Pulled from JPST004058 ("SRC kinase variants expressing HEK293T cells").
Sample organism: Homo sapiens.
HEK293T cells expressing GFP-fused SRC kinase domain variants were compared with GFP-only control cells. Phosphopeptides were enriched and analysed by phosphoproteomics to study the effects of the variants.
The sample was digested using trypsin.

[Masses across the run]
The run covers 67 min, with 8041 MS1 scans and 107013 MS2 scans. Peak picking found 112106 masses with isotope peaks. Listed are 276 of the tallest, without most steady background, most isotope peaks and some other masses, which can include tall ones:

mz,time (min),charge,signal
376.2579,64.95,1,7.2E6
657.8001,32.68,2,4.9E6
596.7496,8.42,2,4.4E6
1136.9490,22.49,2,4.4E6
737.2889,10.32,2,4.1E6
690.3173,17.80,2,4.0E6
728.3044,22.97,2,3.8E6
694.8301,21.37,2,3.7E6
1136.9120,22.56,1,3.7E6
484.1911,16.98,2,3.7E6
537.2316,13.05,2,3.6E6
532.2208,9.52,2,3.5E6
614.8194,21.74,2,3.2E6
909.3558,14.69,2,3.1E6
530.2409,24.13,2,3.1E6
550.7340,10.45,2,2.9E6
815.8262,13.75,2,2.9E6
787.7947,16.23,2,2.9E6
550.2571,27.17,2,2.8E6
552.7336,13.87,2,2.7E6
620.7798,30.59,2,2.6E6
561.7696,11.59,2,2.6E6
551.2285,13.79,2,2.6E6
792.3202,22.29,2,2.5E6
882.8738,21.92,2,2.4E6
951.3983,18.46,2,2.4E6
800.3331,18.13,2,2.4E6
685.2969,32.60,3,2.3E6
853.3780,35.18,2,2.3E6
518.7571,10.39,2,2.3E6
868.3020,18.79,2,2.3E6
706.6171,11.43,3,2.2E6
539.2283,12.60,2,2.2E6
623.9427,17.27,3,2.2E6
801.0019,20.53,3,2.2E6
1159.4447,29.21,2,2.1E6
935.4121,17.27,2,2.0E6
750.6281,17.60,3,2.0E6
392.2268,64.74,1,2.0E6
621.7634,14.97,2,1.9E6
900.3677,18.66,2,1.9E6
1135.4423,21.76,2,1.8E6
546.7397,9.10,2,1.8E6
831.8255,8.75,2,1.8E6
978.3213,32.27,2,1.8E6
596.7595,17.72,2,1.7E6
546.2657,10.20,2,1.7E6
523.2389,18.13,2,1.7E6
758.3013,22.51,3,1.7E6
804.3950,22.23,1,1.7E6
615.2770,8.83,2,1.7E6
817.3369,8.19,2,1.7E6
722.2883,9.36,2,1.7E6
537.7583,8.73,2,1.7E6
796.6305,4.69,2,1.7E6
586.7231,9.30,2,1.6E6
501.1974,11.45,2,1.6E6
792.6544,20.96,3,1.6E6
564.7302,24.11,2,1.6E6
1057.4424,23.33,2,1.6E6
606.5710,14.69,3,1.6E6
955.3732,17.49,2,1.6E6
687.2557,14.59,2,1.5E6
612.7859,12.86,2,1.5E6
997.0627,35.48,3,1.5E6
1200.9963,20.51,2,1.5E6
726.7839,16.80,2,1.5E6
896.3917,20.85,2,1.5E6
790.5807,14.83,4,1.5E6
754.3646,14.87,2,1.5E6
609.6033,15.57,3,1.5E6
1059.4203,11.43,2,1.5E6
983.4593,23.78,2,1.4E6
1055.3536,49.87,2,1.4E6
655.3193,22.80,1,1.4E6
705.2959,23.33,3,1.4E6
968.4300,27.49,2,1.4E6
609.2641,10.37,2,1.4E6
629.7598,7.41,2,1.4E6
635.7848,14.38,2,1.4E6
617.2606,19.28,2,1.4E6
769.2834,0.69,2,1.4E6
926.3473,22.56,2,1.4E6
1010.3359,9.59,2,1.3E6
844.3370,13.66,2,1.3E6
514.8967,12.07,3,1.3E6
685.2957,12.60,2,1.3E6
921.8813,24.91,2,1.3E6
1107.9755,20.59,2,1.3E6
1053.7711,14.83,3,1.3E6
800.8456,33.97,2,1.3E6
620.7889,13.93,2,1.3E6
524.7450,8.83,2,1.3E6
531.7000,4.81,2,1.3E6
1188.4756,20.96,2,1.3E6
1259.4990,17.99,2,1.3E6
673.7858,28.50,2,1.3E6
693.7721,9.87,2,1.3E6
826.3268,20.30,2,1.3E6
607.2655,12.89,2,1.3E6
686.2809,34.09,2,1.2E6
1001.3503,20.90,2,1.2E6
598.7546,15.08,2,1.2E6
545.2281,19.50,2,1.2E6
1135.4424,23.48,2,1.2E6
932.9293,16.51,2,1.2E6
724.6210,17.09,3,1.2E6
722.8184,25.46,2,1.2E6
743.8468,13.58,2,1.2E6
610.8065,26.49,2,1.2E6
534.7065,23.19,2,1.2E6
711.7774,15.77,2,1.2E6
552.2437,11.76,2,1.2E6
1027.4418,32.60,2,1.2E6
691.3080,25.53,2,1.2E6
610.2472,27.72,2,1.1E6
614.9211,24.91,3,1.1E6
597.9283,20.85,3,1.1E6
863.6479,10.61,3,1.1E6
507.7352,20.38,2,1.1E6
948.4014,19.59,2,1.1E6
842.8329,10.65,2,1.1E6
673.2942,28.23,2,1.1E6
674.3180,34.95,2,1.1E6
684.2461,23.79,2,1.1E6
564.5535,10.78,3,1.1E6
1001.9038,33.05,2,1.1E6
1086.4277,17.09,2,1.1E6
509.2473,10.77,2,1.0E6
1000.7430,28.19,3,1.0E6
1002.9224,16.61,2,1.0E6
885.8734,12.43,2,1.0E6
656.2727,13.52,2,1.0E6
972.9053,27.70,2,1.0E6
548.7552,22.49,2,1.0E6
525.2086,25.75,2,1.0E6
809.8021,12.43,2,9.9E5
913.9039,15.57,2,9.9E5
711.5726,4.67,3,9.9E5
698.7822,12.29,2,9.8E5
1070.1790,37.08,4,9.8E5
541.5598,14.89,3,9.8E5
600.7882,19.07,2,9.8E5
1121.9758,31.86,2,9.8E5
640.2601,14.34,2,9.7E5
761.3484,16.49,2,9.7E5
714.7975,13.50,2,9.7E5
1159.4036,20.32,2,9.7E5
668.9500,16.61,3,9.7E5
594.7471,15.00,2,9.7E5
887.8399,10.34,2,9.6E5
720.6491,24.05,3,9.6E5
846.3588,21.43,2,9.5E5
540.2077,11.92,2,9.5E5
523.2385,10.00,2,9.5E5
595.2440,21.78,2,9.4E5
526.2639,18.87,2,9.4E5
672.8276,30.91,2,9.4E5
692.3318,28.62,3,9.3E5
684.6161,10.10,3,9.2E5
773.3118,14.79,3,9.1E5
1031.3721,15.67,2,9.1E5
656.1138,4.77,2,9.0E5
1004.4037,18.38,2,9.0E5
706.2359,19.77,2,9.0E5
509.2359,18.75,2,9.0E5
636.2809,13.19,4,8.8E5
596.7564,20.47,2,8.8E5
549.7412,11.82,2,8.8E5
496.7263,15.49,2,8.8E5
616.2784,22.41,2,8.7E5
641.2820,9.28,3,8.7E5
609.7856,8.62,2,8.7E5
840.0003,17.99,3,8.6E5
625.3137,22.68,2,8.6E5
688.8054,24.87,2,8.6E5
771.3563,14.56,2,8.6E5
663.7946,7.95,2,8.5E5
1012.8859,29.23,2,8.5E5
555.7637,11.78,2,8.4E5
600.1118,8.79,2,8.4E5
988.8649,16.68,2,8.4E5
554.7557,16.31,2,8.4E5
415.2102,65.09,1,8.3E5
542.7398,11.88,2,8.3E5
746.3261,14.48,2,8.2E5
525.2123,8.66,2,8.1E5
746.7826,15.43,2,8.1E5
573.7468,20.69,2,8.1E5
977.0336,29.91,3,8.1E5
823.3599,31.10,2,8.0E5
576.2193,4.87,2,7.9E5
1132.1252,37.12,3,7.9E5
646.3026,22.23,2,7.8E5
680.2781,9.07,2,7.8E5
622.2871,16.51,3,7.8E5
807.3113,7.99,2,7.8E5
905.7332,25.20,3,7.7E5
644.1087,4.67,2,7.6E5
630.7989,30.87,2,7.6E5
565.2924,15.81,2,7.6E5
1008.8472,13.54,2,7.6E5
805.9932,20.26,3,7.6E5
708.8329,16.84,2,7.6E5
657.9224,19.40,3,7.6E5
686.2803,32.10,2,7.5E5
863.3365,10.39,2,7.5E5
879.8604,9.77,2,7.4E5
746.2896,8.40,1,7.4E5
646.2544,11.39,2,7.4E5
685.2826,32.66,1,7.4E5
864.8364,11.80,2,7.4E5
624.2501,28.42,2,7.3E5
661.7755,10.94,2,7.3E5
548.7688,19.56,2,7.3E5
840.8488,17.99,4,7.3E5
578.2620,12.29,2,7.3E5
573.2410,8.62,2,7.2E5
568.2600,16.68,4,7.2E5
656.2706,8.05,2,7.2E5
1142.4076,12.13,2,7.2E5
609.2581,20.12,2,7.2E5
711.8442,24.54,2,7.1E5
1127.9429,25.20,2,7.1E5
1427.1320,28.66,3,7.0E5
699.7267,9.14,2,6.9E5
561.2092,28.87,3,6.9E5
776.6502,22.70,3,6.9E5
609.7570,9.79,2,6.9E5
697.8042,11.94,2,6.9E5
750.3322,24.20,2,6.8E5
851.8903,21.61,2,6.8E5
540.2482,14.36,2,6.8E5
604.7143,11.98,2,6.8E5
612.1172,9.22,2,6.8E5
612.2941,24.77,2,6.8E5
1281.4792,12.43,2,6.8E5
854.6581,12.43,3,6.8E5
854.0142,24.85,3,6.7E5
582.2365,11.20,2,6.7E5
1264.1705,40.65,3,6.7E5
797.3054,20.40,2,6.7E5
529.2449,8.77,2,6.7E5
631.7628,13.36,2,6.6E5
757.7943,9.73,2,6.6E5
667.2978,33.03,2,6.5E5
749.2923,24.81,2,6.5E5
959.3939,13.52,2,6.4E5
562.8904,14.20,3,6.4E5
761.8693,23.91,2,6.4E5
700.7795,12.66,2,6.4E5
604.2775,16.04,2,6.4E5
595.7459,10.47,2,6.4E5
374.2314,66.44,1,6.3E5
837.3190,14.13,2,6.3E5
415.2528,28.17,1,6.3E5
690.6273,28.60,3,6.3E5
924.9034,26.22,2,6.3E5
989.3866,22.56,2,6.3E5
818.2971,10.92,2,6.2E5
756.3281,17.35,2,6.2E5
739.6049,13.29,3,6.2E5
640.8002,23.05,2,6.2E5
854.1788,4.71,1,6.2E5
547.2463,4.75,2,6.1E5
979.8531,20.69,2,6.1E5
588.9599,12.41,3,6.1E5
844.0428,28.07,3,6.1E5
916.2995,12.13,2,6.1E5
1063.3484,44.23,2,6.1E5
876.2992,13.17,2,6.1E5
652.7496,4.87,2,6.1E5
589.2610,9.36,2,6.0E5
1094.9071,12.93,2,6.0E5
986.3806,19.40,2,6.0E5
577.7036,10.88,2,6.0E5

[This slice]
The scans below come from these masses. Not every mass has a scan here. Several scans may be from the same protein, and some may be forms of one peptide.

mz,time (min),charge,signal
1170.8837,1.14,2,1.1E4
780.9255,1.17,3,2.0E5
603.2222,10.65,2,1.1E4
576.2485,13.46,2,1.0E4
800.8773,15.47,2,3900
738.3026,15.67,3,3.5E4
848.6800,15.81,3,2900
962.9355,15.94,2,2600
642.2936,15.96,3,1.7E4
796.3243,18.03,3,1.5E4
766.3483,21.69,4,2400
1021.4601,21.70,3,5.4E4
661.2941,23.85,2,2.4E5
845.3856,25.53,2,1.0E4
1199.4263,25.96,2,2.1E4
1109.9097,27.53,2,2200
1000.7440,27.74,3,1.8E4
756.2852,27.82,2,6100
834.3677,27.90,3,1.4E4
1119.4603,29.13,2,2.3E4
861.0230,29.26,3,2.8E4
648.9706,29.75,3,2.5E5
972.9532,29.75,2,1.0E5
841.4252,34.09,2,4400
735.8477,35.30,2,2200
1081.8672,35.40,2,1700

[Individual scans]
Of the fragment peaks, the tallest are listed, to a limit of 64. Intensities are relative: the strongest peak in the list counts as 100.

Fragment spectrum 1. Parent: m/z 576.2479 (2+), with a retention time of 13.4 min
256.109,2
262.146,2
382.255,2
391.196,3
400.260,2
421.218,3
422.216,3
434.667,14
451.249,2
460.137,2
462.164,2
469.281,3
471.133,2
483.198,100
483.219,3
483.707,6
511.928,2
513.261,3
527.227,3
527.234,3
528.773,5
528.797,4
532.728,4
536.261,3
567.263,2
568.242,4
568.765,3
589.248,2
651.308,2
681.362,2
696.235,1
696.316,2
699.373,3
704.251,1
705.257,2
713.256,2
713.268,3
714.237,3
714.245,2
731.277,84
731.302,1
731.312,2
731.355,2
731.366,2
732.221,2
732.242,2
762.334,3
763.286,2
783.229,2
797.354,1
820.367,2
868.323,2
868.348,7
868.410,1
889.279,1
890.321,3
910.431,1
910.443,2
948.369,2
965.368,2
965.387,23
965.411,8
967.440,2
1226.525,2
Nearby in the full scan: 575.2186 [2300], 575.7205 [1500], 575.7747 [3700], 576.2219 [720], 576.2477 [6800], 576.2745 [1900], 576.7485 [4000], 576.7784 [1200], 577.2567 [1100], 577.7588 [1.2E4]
Shortlist:
1. SVPHPY(ph)ESR (confident)
Protein: Ataxin-1 (ATXN1, P54253)
Labelled peaks: y2 = 262.146, y3 = 391.196, b4 = 421.218, y6++ = 434.667, y7++ = 483.198, y8++ = 532.728, y5-H2O = 713.268, y5-NH3 = 714.245, y5 = 731.277, y6 = 868.323, y7-NH3 = 948.369, y7 = 965.387

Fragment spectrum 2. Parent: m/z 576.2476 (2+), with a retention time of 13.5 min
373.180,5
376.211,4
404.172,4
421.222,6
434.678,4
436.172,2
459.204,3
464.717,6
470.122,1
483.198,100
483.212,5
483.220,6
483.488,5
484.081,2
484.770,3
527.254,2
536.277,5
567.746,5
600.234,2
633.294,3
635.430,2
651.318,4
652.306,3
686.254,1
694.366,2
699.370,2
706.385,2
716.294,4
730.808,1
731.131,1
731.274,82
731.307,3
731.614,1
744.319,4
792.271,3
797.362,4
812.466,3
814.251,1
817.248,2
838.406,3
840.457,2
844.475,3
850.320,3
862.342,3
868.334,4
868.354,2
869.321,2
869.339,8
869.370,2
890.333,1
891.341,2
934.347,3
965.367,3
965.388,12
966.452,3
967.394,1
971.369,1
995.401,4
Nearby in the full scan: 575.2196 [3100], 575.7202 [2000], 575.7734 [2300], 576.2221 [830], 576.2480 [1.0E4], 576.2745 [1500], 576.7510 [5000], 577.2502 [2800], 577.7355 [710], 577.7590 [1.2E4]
Same precursor as scan 1 and at about the same time. Shared peaks include that scan's b4, y5, y6, y6++, y7 and y7++.
Shortlist:
1. SVPHPY(ph)ESR (probable)
Protein: Ataxin-1 (ATXN1, P54253)
Labelled peaks: y3-H2O = 373.180, b4 = 421.222, y6++ = 434.678, y7++ = 483.198, parent-H3PO4++ = 527.254, y5 = 731.274, y6-H2O = 850.320, y6 = 868.334, b7 = 890.333, y7 = 965.388

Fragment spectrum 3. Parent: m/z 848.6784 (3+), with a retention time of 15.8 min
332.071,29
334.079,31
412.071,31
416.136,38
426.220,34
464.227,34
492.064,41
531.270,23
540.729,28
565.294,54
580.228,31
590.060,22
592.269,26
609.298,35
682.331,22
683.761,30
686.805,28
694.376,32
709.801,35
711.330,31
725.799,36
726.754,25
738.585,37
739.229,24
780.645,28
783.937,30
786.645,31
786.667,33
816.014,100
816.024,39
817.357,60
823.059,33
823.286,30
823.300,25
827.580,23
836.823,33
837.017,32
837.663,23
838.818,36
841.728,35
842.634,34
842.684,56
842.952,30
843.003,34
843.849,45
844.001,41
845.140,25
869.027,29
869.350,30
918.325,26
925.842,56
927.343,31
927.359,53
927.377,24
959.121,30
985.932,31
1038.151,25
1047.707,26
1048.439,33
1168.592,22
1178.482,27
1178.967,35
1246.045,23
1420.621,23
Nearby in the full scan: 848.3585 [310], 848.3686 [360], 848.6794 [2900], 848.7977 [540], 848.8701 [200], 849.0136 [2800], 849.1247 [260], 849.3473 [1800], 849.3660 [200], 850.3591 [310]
Shortlist: none found

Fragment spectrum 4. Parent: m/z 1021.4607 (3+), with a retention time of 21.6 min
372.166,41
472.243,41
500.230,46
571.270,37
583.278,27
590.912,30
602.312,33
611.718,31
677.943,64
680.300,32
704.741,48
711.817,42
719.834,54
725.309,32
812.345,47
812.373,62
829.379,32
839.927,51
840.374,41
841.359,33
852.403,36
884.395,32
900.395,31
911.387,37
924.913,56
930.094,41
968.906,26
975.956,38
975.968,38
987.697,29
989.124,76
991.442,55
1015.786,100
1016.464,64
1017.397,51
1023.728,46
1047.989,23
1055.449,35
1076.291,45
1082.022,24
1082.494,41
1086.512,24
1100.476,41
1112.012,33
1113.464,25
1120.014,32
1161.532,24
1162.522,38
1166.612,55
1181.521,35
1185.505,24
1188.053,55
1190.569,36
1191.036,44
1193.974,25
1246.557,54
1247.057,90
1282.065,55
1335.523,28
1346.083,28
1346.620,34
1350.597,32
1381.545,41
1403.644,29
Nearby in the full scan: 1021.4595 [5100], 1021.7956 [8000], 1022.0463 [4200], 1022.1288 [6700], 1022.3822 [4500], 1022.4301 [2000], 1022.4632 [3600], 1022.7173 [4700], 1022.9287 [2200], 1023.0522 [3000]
Shortlist:
1. EELQANGSAPAADKEEPAAAGSGAAS(ph)PSAAEK (probable)
Protein: Myristoylated alanine-rich C-kinase substrate (MARCKS, P29966)
Labelled peaks: a4 = 472.243, b4 = 500.230, b5 = 571.270, y6 = 602.312, y16++ = 711.817, b7-NH3 = 725.309, b8-NH3 = 812.345, b16-NH3++ = 812.373, b8 = 829.379, b9 = 900.395, y9 = 911.387, b20++ = 975.956, parent-NH3+++ = 1015.786, b22++ = 1047.989, y11 = 1055.449, b24++ = 1112.012, y27++ = 1246.557, y27++ isotope = 1247.057, y28++ = 1282.065, y29++ = 1346.083

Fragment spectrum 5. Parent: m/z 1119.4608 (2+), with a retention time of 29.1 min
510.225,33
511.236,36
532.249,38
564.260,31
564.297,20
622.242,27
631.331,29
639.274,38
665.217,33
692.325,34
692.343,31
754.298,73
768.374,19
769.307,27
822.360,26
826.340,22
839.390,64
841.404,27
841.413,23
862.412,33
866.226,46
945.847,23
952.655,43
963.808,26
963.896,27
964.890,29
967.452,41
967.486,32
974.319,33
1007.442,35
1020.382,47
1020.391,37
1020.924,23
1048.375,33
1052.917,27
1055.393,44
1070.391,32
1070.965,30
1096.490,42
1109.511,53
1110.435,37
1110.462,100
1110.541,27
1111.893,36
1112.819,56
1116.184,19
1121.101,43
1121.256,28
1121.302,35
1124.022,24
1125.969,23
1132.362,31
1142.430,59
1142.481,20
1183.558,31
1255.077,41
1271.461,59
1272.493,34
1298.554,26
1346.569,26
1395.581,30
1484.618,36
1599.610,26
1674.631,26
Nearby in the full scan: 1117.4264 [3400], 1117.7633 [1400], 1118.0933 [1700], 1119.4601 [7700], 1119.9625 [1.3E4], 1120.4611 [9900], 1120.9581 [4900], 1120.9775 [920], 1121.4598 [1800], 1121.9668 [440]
Shortlist:
1. VVDYSQFQESDDADEDYGR (confident)
Protein: Nuclear ubiquitous casein and cyclin-dependent kinase substrate 1 (NUCKS1, Q9H1E3)
Labelled peaks: y4 = 510.225, b5 = 564.260, y5-NH3 = 622.242, y5 = 639.274, b6 = 692.325, y6 = 754.298, b7-NH3 = 822.360, b7 = 839.390, b8 = 967.452, y17++ = 1020.391, y9 = 1055.393, b9 = 1096.490, parent-H2O++ = 1110.462, y10 = 1142.430, y11 = 1271.461, b11 = 1298.554, b12-H2O = 1395.581, b13 = 1484.618, y14 = 1674.631

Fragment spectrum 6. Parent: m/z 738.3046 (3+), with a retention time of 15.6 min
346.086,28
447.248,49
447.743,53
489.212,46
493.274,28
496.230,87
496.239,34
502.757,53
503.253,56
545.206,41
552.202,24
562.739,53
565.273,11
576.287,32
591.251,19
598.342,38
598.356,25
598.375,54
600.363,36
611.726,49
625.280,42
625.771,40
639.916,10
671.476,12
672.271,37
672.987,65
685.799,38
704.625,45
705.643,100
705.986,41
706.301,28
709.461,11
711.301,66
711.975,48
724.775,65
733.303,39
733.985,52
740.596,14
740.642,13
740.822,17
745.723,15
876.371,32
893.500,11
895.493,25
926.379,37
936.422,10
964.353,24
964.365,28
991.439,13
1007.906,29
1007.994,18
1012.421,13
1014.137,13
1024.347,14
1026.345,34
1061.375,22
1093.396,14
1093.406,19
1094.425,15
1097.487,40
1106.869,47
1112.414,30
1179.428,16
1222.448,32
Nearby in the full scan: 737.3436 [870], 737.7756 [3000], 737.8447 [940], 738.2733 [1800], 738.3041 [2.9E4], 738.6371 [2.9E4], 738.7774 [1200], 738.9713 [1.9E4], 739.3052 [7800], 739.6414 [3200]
Shortlist:
1. T(ph)PSPKEEDEEPES(ph)PPEKK (possible)
2. TPS(ph)PKEEDEEPES(ph)PPEKK (unlikely)
Positional isomers that this scan does not fully resolve.
Protein: Nuclear ubiquitous casein and cyclin-dependent kinase substrate 1 (NUCKS1, Q9H1E3)
Labelled peaks under the best match: y8-H3PO4++ = 447.248, b5-H3PO4 = 493.274, y8++ = 496.230, b10-H3PO4++ = 562.739, y10-H3PO4++ = 576.287, b5 = 591.251, y5 = 598.356, b10++ = 611.726, y10++ = 625.280, parent-H3PO4+++ = 705.643, b12++ = 724.775, y7-H2O = 876.371, b8 = 964.365, y8 = 991.439, b9 = 1093.406, b10 = 1222.448

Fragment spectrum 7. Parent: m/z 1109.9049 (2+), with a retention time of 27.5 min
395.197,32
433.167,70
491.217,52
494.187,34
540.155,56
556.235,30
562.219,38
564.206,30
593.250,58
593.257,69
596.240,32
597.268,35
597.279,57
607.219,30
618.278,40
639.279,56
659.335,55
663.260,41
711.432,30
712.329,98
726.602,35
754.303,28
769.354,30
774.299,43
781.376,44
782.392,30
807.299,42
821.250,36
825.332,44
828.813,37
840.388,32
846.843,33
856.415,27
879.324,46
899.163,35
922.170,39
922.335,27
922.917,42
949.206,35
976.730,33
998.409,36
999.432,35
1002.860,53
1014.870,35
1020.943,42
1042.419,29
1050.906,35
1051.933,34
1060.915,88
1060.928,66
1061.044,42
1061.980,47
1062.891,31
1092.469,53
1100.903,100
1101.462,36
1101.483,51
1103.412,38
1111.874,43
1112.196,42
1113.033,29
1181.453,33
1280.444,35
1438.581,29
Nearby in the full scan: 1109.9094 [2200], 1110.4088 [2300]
Shortlist:
1. VDYSQFQES(ph)DDADEDYGR (probable)
Protein: Nuclear ubiquitous casein and cyclin-dependent kinase substrate 1 (NUCKS1, Q9H1E3)
Labelled peaks: y3 = 395.197, b5 = 593.257, y5 = 639.279, y6 = 754.303, y7 = 825.332, y14-H3PO4++ = 828.813, y16++ = 1002.860, parent-H3PO4++ = 1060.915, parent-H2O++ = 1100.903, b10-H3PO4 = 1181.453

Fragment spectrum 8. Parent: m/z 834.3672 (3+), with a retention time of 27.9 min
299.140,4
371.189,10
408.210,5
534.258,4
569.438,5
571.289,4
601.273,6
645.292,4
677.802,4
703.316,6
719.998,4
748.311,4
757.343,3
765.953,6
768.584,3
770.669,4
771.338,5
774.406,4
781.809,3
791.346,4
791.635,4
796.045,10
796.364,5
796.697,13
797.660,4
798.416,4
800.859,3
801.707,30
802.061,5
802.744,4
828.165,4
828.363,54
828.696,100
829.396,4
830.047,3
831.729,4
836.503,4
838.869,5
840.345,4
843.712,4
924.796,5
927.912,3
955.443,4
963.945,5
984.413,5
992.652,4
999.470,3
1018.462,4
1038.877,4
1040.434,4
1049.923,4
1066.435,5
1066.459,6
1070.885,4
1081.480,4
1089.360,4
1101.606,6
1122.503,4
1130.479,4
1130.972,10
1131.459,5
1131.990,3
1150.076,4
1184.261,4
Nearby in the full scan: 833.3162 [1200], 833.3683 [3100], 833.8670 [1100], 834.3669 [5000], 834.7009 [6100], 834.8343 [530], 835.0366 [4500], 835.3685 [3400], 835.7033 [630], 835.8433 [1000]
Shortlist:
1. QLEYQQLEDDKLS(ph)QKS(ph)SSSK (possible)
2. QLEYQQLEDDKLS(ph)QKSSSS(ph)K (unlikely)
3. QLEYQQLEDDKLS(ph)QKSS(ph)SSK (unlikely)
4. QLEYQQLEDDKLS(ph)QKSSS(ph)SK (unlikely)
Positional isomers that this scan does not fully resolve.
Protein: Band 4.1-like protein 3 (EPB41L3, Q9Y2J2), if the peptide is right
Labelled peaks under the best match: b3 = 371.189, y4 = 408.210, b4 = 534.258, y10-H3PO4++ = 571.289, b5-NH3 = 645.292, y6 = 703.316, parent-H3PO4+++ = 801.707, parent-H2O+++ = 828.363, parent-NH3+++ = 828.696, b15-NH3++ = 955.443, b15++ = 963.945, y16++ = 984.413, y18-H3PO4++ = 1081.480, y18++ = 1130.479, y18++ isotope = 1130.972

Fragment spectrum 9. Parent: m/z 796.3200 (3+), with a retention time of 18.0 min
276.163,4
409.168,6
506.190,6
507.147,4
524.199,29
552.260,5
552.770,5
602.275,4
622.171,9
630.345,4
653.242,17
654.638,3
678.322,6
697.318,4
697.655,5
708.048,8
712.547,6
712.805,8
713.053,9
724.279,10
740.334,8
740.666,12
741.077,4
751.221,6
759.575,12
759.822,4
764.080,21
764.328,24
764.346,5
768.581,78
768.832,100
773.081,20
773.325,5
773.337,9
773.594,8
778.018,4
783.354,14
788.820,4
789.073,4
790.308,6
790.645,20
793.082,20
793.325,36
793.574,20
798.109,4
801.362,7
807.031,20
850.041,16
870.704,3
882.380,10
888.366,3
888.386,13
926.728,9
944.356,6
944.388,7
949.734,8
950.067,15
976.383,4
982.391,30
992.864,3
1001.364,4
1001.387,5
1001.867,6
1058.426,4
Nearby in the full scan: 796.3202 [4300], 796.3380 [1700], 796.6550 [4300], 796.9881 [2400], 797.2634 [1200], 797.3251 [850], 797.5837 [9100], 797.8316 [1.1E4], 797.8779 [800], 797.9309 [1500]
Shortlist:
1. GSQIDSHSSNSNY(ph)HDSWETR (possible)
Protein: Zinc finger CCCH domain-containing protein 13 (ZC3H13, Q5T200), if the peptide is right
Labelled peaks: y2 = 276.163, y5 = 678.322, parent-H2O+++ = 790.308, parent-NH3+++ = 790.645, y16-NH3++ = 992.864, y16++ = 1001.364, y16++ isotope = 1001.867

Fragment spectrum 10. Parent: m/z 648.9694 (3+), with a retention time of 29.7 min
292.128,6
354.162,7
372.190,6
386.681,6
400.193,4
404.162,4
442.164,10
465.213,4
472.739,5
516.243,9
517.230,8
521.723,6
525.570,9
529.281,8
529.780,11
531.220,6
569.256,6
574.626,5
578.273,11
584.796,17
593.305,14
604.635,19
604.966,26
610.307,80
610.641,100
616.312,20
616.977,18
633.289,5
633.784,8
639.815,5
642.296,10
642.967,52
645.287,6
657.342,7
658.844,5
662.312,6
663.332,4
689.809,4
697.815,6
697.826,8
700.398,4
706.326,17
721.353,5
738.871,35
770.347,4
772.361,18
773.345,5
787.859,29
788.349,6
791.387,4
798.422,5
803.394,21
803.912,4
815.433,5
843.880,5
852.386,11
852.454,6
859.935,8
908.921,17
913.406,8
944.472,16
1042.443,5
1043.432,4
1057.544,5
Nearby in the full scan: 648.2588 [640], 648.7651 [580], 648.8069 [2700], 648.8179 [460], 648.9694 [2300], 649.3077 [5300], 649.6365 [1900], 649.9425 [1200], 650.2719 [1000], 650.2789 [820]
Shortlist:
1. QLEYQQLEDDKLS(ph)QK (confident)
Protein: Band 4.1-like protein 3 (EPB41L3, Q9Y2J2)
Labelled peaks: internal YQ = 292.128, b3-NH3 = 354.162, y3 = 442.164, y8-H3PO4++ = 472.739, b4-H2O = 516.243, b4-NH3 = 517.230, y8++ = 521.723, y9-H3PO4++ = 529.281, y9-H2O++ = 569.256, y9++ = 578.273, y10-H3PO4++ = 593.305, parent-H3PO4+++ = 616.312, y10-H2O++ = 633.289, y10-NH3++ = 633.784, y10++ = 642.296, parent-H2O+++ = 642.967, b5-NH3 = 645.287, y11-H3PO4++ = 657.342, b5 = 662.312, y11-NH3++ = 697.815, y6-H3PO4 = 700.398, y11++ = 706.326, y12-H3PO4++ = 738.871, b6-H2O = 772.361, b6-NH3 = 773.345, y12++ = 787.859, y13-H3PO4++ = 803.394, y7-H3PO4 = 815.433, y13++ = 852.386, y14-H3PO4++ = 859.935, y14++ = 908.921, y7 = 913.406, y8-H3PO4 = 944.472, y8 = 1042.443, y9-H3PO4 = 1057.544

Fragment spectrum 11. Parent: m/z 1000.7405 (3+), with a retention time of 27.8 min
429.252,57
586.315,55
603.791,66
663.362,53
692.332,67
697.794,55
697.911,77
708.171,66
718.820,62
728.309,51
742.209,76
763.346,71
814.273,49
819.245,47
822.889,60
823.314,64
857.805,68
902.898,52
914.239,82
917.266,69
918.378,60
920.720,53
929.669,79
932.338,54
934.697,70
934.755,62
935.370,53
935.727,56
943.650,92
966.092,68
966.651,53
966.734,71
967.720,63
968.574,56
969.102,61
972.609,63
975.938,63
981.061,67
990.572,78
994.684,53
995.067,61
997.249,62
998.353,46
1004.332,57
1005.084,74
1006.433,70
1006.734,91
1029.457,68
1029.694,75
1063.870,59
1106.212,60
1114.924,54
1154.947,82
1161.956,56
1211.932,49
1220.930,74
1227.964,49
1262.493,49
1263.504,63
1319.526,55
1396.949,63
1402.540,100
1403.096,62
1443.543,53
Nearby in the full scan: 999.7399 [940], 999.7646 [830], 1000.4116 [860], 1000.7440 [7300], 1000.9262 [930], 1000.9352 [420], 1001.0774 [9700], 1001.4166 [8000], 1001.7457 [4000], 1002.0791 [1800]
Shortlist:
1. VVDYSQFQESDDADEDY(ph)GRDSGPPTK (possible)
2. VVDYSQFQESDDADEDYGRDS(ph)GPPTK (unlikely)
3. VVDYSQFQES(ph)DDADEDYGRDSGPPTK (unlikely)
Positional isomers that this scan does not fully resolve.
Protein: Nuclear ubiquitous casein and cyclin-dependent kinase substrate 1 (NUCKS1, Q9H1E3), if the peptide is right
Labelled peaks under the best match: y6 = 586.315, b6 = 692.332, y24+++ = 934.697, y25+++ = 967.720, parent-NH3+++ = 995.067, y20++ = 1154.947, y22++ = 1262.493

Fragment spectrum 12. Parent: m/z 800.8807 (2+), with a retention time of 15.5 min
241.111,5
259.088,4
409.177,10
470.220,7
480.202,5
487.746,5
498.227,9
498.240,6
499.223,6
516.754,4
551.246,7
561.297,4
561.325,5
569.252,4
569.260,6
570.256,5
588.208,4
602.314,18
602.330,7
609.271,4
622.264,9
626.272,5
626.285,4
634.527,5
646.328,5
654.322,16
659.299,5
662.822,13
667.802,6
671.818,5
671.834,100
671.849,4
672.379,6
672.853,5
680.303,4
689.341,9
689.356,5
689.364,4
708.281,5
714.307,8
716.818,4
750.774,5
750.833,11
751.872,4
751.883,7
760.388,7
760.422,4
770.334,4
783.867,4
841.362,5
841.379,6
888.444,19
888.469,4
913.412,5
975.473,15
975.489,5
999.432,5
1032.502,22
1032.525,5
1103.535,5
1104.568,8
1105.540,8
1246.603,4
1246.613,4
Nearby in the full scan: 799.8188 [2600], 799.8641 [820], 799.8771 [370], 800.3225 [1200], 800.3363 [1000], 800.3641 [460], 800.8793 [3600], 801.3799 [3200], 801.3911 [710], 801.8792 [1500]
Shortlist:
1. EEPAAAGSGAASPSAAEK (confident)
Protein: Myristoylated alanine-rich C-kinase substrate (MARCKS, P29966)
Labelled peaks: b2 = 259.088, b4-H2O = 409.177, b5-H2O = 480.202, b5 = 498.227, y12++ = 516.754, b6-H2O = 551.246, b6 = 569.260, y6 = 602.314, b7 = 626.272, y16-H2O++ = 662.822, y16++ = 671.834, y7 = 689.341, y8 = 760.388, b9 = 770.334, b10 = 841.362, y10 = 888.444, y11 = 975.473, b12 = 999.432, y12 = 1032.502, y13 = 1103.535

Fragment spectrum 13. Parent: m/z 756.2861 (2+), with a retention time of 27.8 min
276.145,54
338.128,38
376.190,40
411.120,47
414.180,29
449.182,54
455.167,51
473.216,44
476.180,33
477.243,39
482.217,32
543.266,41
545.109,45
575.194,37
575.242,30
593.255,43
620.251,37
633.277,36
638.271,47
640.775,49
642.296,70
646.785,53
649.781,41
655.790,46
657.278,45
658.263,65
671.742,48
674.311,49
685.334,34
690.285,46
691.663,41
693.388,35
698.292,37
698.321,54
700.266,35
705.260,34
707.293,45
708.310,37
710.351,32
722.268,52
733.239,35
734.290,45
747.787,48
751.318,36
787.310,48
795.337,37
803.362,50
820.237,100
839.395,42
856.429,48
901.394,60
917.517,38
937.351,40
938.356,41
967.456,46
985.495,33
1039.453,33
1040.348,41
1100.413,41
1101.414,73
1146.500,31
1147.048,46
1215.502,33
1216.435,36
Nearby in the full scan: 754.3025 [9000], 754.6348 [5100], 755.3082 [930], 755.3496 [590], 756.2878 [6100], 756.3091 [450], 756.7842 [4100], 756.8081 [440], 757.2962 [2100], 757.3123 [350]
Compared with scan 5, the neutral mass is about 726.35 Da lighter. Shared peaks include that scan's b7 and b8. Shifted by that mass: that scan's y11 to 545.109 (y4 here).
Shortlist:
1. VVDYSQFQES(ph)DD (likely)
Protein: Nuclear ubiquitous casein and cyclin-dependent kinase substrate 1 (NUCKS1, Q9H1E3), if the peptide is right
Labelled peaks: b4 = 477.243, y4 = 545.109, y5-H3PO4 = 575.194, b6-H2O = 674.311, parent-H3PO4++ = 707.293, y6-H3PO4 = 722.268, y6 = 820.237, b7 = 839.395, y8-H3PO4 = 937.351, y8-H3PO4 isotope = 938.356, b8 = 967.456, y9-H3PO4 = 1100.413

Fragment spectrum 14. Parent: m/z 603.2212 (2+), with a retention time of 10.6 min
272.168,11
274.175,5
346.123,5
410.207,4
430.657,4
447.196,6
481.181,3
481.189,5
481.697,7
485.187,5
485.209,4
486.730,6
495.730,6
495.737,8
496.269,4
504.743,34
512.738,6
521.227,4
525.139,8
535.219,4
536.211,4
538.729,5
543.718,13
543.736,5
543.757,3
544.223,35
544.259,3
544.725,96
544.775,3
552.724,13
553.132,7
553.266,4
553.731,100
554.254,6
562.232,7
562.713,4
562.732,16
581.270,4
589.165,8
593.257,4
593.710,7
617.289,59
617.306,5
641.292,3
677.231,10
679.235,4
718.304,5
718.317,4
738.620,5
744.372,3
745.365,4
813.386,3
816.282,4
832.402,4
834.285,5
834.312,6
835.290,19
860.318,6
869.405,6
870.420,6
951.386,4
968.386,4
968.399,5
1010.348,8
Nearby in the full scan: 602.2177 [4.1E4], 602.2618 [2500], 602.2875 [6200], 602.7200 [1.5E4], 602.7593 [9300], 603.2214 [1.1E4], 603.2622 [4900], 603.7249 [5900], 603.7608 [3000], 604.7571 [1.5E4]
Shortlist:
1. EDTY(ph)PEESR (probable)
Protein: Zinc finger CCCH domain-containing protein 13 (ZC3H13, Q5T200)
Labelled peaks: b3 = 346.123, y6++ = 430.657, y7++ = 481.189, b4 = 589.165, y5 = 617.289, y6 = 860.318

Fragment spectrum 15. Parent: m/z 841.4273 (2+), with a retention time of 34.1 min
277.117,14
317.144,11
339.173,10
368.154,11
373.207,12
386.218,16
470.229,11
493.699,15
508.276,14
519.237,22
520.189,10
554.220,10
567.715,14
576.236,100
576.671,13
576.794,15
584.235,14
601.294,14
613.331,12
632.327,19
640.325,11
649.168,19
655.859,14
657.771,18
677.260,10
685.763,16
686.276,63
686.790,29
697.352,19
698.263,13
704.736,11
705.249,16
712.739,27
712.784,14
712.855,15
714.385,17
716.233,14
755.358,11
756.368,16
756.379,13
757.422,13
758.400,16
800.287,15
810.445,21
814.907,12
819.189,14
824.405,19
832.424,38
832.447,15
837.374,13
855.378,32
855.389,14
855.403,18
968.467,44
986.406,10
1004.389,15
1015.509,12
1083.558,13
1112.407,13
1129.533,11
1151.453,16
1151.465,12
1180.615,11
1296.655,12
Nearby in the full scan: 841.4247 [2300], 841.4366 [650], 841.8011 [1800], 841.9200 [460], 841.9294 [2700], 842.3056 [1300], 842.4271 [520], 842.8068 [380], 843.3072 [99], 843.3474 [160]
Shortlist:
1. GISQTNLITTVT(ph)PEK (confident)
Protein: Band 4.1-like protein 3 (EPB41L3, Q9Y2J2)
Labelled peaks: internal SQT = 317.144, y3 = 373.207, b5-NH3 = 470.229, y4 = 554.220, b6 = 601.294, y11-NH3++ = 640.325, b7-NH3 = 697.352, y12++ = 712.855, b7 = 714.385, y13++ = 756.368, y7-H3PO4 = 757.422, b8-NH3 = 810.445, parent-H2O++ = 832.424, y7-H2O = 837.374, y7 = 855.389, y8 = 968.467, y11 = 1296.655

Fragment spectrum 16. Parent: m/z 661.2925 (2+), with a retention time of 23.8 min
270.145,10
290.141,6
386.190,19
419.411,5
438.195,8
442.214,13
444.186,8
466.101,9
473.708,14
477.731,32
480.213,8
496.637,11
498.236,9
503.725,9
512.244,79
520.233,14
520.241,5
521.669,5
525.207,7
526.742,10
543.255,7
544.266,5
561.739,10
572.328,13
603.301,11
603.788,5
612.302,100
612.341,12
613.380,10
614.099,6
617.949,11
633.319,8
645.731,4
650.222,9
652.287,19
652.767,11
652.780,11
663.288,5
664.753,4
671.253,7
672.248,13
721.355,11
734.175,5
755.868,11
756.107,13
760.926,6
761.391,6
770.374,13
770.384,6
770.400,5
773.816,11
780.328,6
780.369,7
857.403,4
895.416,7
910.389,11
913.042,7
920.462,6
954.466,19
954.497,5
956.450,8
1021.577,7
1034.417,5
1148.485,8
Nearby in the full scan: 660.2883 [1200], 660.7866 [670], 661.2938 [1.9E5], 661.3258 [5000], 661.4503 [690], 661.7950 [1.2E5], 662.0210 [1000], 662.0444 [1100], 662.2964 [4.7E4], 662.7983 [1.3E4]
Shortlist:
1. SLS(ph)PSHLTEDR (confident)
Protein: Zinc finger CCCH domain-containing protein 13 (ZC3H13, Q5T200)
Labelled peaks: b3-H3PO4 = 270.145, y2 = 290.141, y8++ = 477.731, y9-H3PO4++ = 512.244, y4 = 520.233, parent-H3PO4++ = 612.302, y5 = 633.319, parent-H2O++ = 652.287, parent-NH3++ = 652.780, b6-H2O = 671.253, y6 = 770.384, y7 = 857.403, y8 = 954.466

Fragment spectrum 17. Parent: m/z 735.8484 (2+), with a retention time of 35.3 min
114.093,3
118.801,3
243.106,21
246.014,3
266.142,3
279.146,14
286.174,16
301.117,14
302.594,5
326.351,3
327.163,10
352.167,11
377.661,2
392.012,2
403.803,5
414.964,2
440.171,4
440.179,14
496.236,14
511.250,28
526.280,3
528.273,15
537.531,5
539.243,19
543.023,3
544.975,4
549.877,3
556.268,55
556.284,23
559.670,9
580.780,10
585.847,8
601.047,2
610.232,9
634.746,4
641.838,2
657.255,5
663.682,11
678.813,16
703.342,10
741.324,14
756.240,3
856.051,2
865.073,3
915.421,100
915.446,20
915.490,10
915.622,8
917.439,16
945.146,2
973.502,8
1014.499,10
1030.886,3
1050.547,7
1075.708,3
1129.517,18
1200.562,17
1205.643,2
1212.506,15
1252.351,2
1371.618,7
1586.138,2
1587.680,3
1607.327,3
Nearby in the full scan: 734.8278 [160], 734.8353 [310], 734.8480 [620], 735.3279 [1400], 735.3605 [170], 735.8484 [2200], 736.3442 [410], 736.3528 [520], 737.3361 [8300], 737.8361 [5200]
Shortlist:
1. VGNADVPDY(ph)SLLK (confident)
Protein: Host cell factor 2 (HCFC2, Q9Y5Z7)
Labelled peaks: internal GNA = 243.106, b5-NH3 = 440.179, b6-NH3 = 539.243, b6 = 556.268, y5 = 703.342, y7 = 915.421, y8 = 1014.499, y9 = 1129.517, y10 = 1200.562, y12 = 1371.618

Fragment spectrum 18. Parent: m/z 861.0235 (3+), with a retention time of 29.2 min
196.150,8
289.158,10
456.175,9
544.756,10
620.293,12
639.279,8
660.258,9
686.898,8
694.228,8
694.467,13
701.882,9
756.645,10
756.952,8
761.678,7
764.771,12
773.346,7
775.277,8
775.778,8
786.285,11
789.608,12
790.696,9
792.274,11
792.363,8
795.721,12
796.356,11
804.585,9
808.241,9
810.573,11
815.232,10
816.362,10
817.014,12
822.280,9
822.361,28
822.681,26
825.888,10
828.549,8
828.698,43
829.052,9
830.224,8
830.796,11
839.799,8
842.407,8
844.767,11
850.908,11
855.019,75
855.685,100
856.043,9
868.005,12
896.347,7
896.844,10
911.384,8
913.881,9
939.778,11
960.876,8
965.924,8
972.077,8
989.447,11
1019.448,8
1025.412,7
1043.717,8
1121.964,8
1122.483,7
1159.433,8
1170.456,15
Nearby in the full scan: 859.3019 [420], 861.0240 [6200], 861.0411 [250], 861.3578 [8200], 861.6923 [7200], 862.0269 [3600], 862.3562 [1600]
Shortlist:
1. QLEYQQLEDDKLS(ph)QKS(ph)SSS(ph)K (unlikely)
2. QLEYQQLEDDKLS(ph)QKSS(ph)SS(ph)K (unlikely)
3. QLEYQQLEDDKLS(ph)QKSSS(ph)S(ph)K (unlikely)
4. QLEYQQLEDDKLSQKS(ph)S(ph)SS(ph)K (unlikely)
Positional isomers that this scan does not fully resolve.
Protein: Band 4.1-like protein 3 (EPB41L3, Q9Y2J2), if the peptide is right
Labelled peaks under the best match: y7++ = 456.175, y10++ = 660.258, b6-NH3 = 773.346, y12++ = 775.277, y12++ isotope = 775.778, y13-H2O++ = 830.796, y13++ = 839.799, b14-H3PO4++ = 850.908, parent-H2O+++ = 855.019, y14++ = 896.347, y14++ isotope = 896.844, y15-H3PO4++ = 911.384, y18++ = 1170.456

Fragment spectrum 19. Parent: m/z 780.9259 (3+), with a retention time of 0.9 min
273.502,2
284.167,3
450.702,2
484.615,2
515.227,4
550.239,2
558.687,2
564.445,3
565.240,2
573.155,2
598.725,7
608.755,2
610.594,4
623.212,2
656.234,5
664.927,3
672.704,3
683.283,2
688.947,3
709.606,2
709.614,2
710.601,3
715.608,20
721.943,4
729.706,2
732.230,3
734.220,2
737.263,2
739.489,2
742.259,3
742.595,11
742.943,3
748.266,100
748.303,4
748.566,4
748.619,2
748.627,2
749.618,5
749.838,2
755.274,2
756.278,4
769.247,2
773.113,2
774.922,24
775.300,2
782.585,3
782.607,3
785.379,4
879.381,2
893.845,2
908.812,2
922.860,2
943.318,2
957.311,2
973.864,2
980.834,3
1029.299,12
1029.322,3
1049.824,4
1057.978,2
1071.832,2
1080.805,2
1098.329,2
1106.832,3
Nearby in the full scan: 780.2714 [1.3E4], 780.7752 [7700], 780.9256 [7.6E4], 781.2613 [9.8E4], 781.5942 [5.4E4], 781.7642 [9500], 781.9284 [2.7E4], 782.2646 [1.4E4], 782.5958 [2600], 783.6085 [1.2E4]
Shortlist:
1. KDDS(ph)HS(ph)AEDS(ph)EDEKEDHK (probable)
Protein: Nuclear ubiquitous casein and cyclin-dependent kinase substrate 1 (NUCKS1, Q9H1E3)
Labelled peaks: y2 = 284.167, y7++ = 450.702, y8++ = 515.227, b5-H3PO4 = 565.240, b9++ = 573.155, y9++ = 598.725, y10++ = 656.234, b12-H3PO4++ = 729.706, b6-H3PO4 = 732.230, parent-H3PO4+++ = 748.266, y12++ = 756.278, parent-H2O+++ = 774.922, y6 = 785.379, b16++ = 1029.299, y17-NH3++ = 1098.329, y17++ = 1106.832

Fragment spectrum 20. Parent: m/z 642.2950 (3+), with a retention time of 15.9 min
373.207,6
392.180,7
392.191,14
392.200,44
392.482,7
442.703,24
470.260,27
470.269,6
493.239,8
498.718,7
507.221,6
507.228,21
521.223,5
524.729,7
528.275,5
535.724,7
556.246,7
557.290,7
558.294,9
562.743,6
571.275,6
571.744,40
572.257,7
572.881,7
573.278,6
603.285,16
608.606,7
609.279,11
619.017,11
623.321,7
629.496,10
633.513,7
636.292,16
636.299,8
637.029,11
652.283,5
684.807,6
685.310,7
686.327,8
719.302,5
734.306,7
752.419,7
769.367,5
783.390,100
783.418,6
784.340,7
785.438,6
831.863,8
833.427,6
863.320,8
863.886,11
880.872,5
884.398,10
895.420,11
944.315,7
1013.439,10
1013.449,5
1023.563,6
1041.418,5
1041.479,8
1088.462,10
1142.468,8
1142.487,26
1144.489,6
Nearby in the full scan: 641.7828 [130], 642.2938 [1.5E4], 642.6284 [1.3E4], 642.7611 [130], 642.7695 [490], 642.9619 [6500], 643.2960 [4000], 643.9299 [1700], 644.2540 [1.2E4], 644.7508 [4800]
Shortlist:
1. TPSPKEEDEEPESPPEK (confident)
Protein: Nuclear ubiquitous casein and cyclin-dependent kinase substrate 1 (NUCKS1, Q9H1E3)
Labelled peaks: y3 = 373.207, y7++ = 392.200, b8++ = 442.703, y4 = 470.260, b9-NH3++ = 498.718, b9++ = 507.228, y5 = 557.290, b10-H2O++ = 562.743, b10++ = 571.744, y16+++ = 608.606, parent-H2O+++ = 636.292, b12++ = 684.807, b12++ isotope = 685.310, y6 = 686.327, b13-H2O++ = 719.302, b7 = 769.367, y7 = 783.390, y15++ = 863.886, b16-H2O++ = 880.872, b8 = 884.398, y8-NH3 = 895.420, b9 = 1013.439, y9 = 1041.479, b10 = 1142.487

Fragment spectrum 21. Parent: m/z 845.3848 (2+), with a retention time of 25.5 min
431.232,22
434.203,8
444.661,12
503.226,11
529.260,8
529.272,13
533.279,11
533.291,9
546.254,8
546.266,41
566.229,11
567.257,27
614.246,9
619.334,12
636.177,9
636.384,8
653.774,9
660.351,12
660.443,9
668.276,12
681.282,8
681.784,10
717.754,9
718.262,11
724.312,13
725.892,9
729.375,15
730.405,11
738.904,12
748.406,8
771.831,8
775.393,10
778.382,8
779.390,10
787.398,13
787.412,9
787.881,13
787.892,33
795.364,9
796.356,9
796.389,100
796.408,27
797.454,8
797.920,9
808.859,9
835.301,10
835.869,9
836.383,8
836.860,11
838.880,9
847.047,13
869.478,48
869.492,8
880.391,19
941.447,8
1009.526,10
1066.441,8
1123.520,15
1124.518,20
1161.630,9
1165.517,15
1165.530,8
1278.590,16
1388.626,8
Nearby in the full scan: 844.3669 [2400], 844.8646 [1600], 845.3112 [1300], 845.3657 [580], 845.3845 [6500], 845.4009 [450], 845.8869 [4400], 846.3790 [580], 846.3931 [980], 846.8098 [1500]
Shortlist:
1. KTS(ph)AVSS(ph)PLLDQQR (possible)
2. KTS(ph)AVS(ph)SPLLDQQR (unlikely)
3. KT(ph)SAVSS(ph)PLLDQQR (unlikely)
4. KT(ph)SAVS(ph)SPLLDQQR (unlikely)
Positional isomers that this scan does not fully resolve.
Protein: Zinc finger CCCH domain-containing protein 13 (ZC3H13, Q5T200)
Labelled peaks under the best match: y4 = 546.266, b5 = 567.257, parent-H2O++ = 836.383, y7 = 869.492, y9 = 1123.520, y9 isotope = 1124.518

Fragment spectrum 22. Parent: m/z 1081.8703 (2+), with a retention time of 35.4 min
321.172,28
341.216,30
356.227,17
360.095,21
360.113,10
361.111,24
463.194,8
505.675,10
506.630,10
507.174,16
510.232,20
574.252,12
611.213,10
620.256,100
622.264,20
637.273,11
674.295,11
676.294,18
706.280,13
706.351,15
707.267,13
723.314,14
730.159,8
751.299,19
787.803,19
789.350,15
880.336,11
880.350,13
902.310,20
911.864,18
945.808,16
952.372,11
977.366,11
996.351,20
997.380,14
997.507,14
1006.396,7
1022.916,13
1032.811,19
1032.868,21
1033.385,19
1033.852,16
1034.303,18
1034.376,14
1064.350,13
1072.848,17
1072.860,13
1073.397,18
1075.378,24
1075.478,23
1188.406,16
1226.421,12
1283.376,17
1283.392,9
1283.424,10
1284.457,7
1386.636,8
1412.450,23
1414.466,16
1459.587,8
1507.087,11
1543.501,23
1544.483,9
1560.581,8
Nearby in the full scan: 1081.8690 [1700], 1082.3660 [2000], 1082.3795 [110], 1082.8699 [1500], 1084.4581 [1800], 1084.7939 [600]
Shortlist:
1. DEDFLMEDDDDSDY(ph)GSSK (possible)
2. DEDFLMEDDDDS(ph)DYGSSK (unlikely)
Positional isomers that this scan does not fully resolve.
Protein: Nuclear ubiquitous casein and cyclin-dependent kinase substrate 1 (NUCKS1, Q9H1E3), if the peptide is right
Labelled peaks under the best match: y3 = 321.172, b4 = 507.174, b5 = 620.256, b6 = 751.299, b7 = 880.336, y15++ = 902.310, b8-H2O = 977.366, parent-H3PO4++ = 1032.868, parent-H2O++ = 1072.860, y11 = 1283.392, y12 = 1412.450, y13 = 1543.501

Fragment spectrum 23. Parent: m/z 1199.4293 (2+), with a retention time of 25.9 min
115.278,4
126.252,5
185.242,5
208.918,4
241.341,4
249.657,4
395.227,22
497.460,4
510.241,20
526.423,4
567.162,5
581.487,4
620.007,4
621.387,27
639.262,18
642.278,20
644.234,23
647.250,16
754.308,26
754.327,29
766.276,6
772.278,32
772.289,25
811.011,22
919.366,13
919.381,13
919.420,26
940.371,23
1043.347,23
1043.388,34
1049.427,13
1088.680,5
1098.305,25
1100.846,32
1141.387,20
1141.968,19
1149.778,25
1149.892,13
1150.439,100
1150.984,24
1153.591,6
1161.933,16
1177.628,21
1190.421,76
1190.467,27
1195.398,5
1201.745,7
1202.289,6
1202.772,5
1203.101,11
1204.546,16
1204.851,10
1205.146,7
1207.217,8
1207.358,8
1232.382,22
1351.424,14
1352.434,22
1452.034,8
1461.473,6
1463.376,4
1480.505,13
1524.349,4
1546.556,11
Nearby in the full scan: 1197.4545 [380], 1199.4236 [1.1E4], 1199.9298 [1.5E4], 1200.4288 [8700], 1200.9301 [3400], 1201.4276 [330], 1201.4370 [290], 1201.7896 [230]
Shortlist:
1. VVDY(ph)SQFQES(ph)DDADEDYGR (probable)
2. VVDYS(ph)QFQES(ph)DDADEDYGR (unlikely)
Positional isomers that this scan does not fully resolve.
Protein: Nuclear ubiquitous casein and cyclin-dependent kinase substrate 1 (NUCKS1, Q9H1E3)
Labelled peaks under the best match: y4 = 510.241, y5 = 639.262, b5 = 644.234, y6 = 754.308, b6 = 772.289, b7 = 919.366, y8 = 940.371, y18-NH3++ = 1141.387, y18++ = 1149.892, parent-H3PO4++ = 1150.439, parent-H2O++ = 1190.421, y11 = 1351.424, y11 isotope = 1352.434, y12-H2O = 1461.473, b13-H3PO4 = 1546.556

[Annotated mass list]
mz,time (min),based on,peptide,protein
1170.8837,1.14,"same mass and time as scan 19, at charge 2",KDDS(ph)HS(ph)AEDS(ph)EDEKEDHK,NUCKS1
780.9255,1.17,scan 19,KDDS(ph)HS(ph)AEDS(ph)EDEKEDHK,NUCKS1
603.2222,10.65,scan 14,EDTY(ph)PEESR,ZC3H13
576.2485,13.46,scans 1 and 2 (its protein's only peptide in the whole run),SVPHPY(ph)ESR,ATXN1 (rests on one peptide)
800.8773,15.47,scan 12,EEPAAAGSGAASPSAAEK,MARCKS
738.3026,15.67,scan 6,T(ph)PSPKEEDEEPES(ph)PPEKK (site uncertain),NUCKS1
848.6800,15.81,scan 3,unassigned,-
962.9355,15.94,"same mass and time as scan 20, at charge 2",TPSPKEEDEEPESPPEK,NUCKS1
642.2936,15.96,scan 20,TPSPKEEDEEPESPPEK,NUCKS1
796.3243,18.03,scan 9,GSQIDSHSSNSNY(ph)HDSWETR (only a guess),"ZC3H13, if the peptide is right"
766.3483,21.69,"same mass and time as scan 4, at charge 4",EELQANGSAPAADKEEPAAAGSGAAS(ph)PSAAEK,MARCKS
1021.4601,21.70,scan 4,EELQANGSAPAADKEEPAAAGSGAAS(ph)PSAAEK,MARCKS
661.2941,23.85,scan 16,SLS(ph)PSHLTEDR,ZC3H13
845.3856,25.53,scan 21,KTS(ph)AVSS(ph)PLLDQQR (site uncertain),ZC3H13
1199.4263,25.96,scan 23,VVDY(ph)SQFQES(ph)DDADEDYGR (site uncertain),NUCKS1
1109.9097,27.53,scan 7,VDYSQFQES(ph)DDADEDYGR,NUCKS1
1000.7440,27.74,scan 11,VVDYSQFQESDDADEDY(ph)GRDSGPPTK (only a guess),"NUCKS1, if the peptide is right"
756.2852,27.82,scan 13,VVDYSQFQES(ph)DD (uncertain),"NUCKS1, if the peptide is right"
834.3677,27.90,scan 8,QLEYQQLEDDKLS(ph)QKS(ph)SSSK (only a guess),"EPB41L3, if the peptide is right"
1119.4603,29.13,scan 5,VVDYSQFQESDDADEDYGR,NUCKS1
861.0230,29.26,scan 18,QLEYQQLEDDKLS(ph)QKS(ph)SSS(ph)K (only a guess),"EPB41L3, if the peptide is right"
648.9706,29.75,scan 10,QLEYQQLEDDKLS(ph)QK,EPB41L3
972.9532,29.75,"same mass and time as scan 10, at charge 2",QLEYQQLEDDKLS(ph)QK,EPB41L3
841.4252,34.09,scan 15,GISQTNLITTVT(ph)PEK,EPB41L3
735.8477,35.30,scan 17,VGNADVPDY(ph)SLLK,HCFC2
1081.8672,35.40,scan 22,DEDFLMEDDDDSDY(ph)GSSK (uncertain),"NUCKS1, if the peptide is right"

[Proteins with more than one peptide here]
- Scans 4 and 12: 2 peptides of Myristoylated alanine-rich C-kinase substrate (MARCKS, P29966). These scans cover residues 56-87 of its 332 residues.
- Scans 5, 6, 7, 19, 20 and 23: 5 peptides of Nuclear ubiquitous casein and cyclin-dependent kinase substrate 1 (NUCKS1, Q9H1E3). These scans cover residues 10-28, 70-87 and 202-219 of its 243 residues. Scans 11, 13 and 22 may belong here too.
- Scans 10 and 15: 2 peptides of Band 4.1-like protein 3 (EPB41L3, Q9Y2J2). These scans cover residues 76-90 and 458-472 of its 1087 residues. Scans 8 and 18 may belong here too.
- Scans 14, 16 and 21: 3 peptides of Zinc finger CCCH domain-containing protein 13 (ZC3H13, Q5T200). These scans cover residues 236-249, 519-527 and 875-885 of its 1668 residues. Scan 9 may belong here too.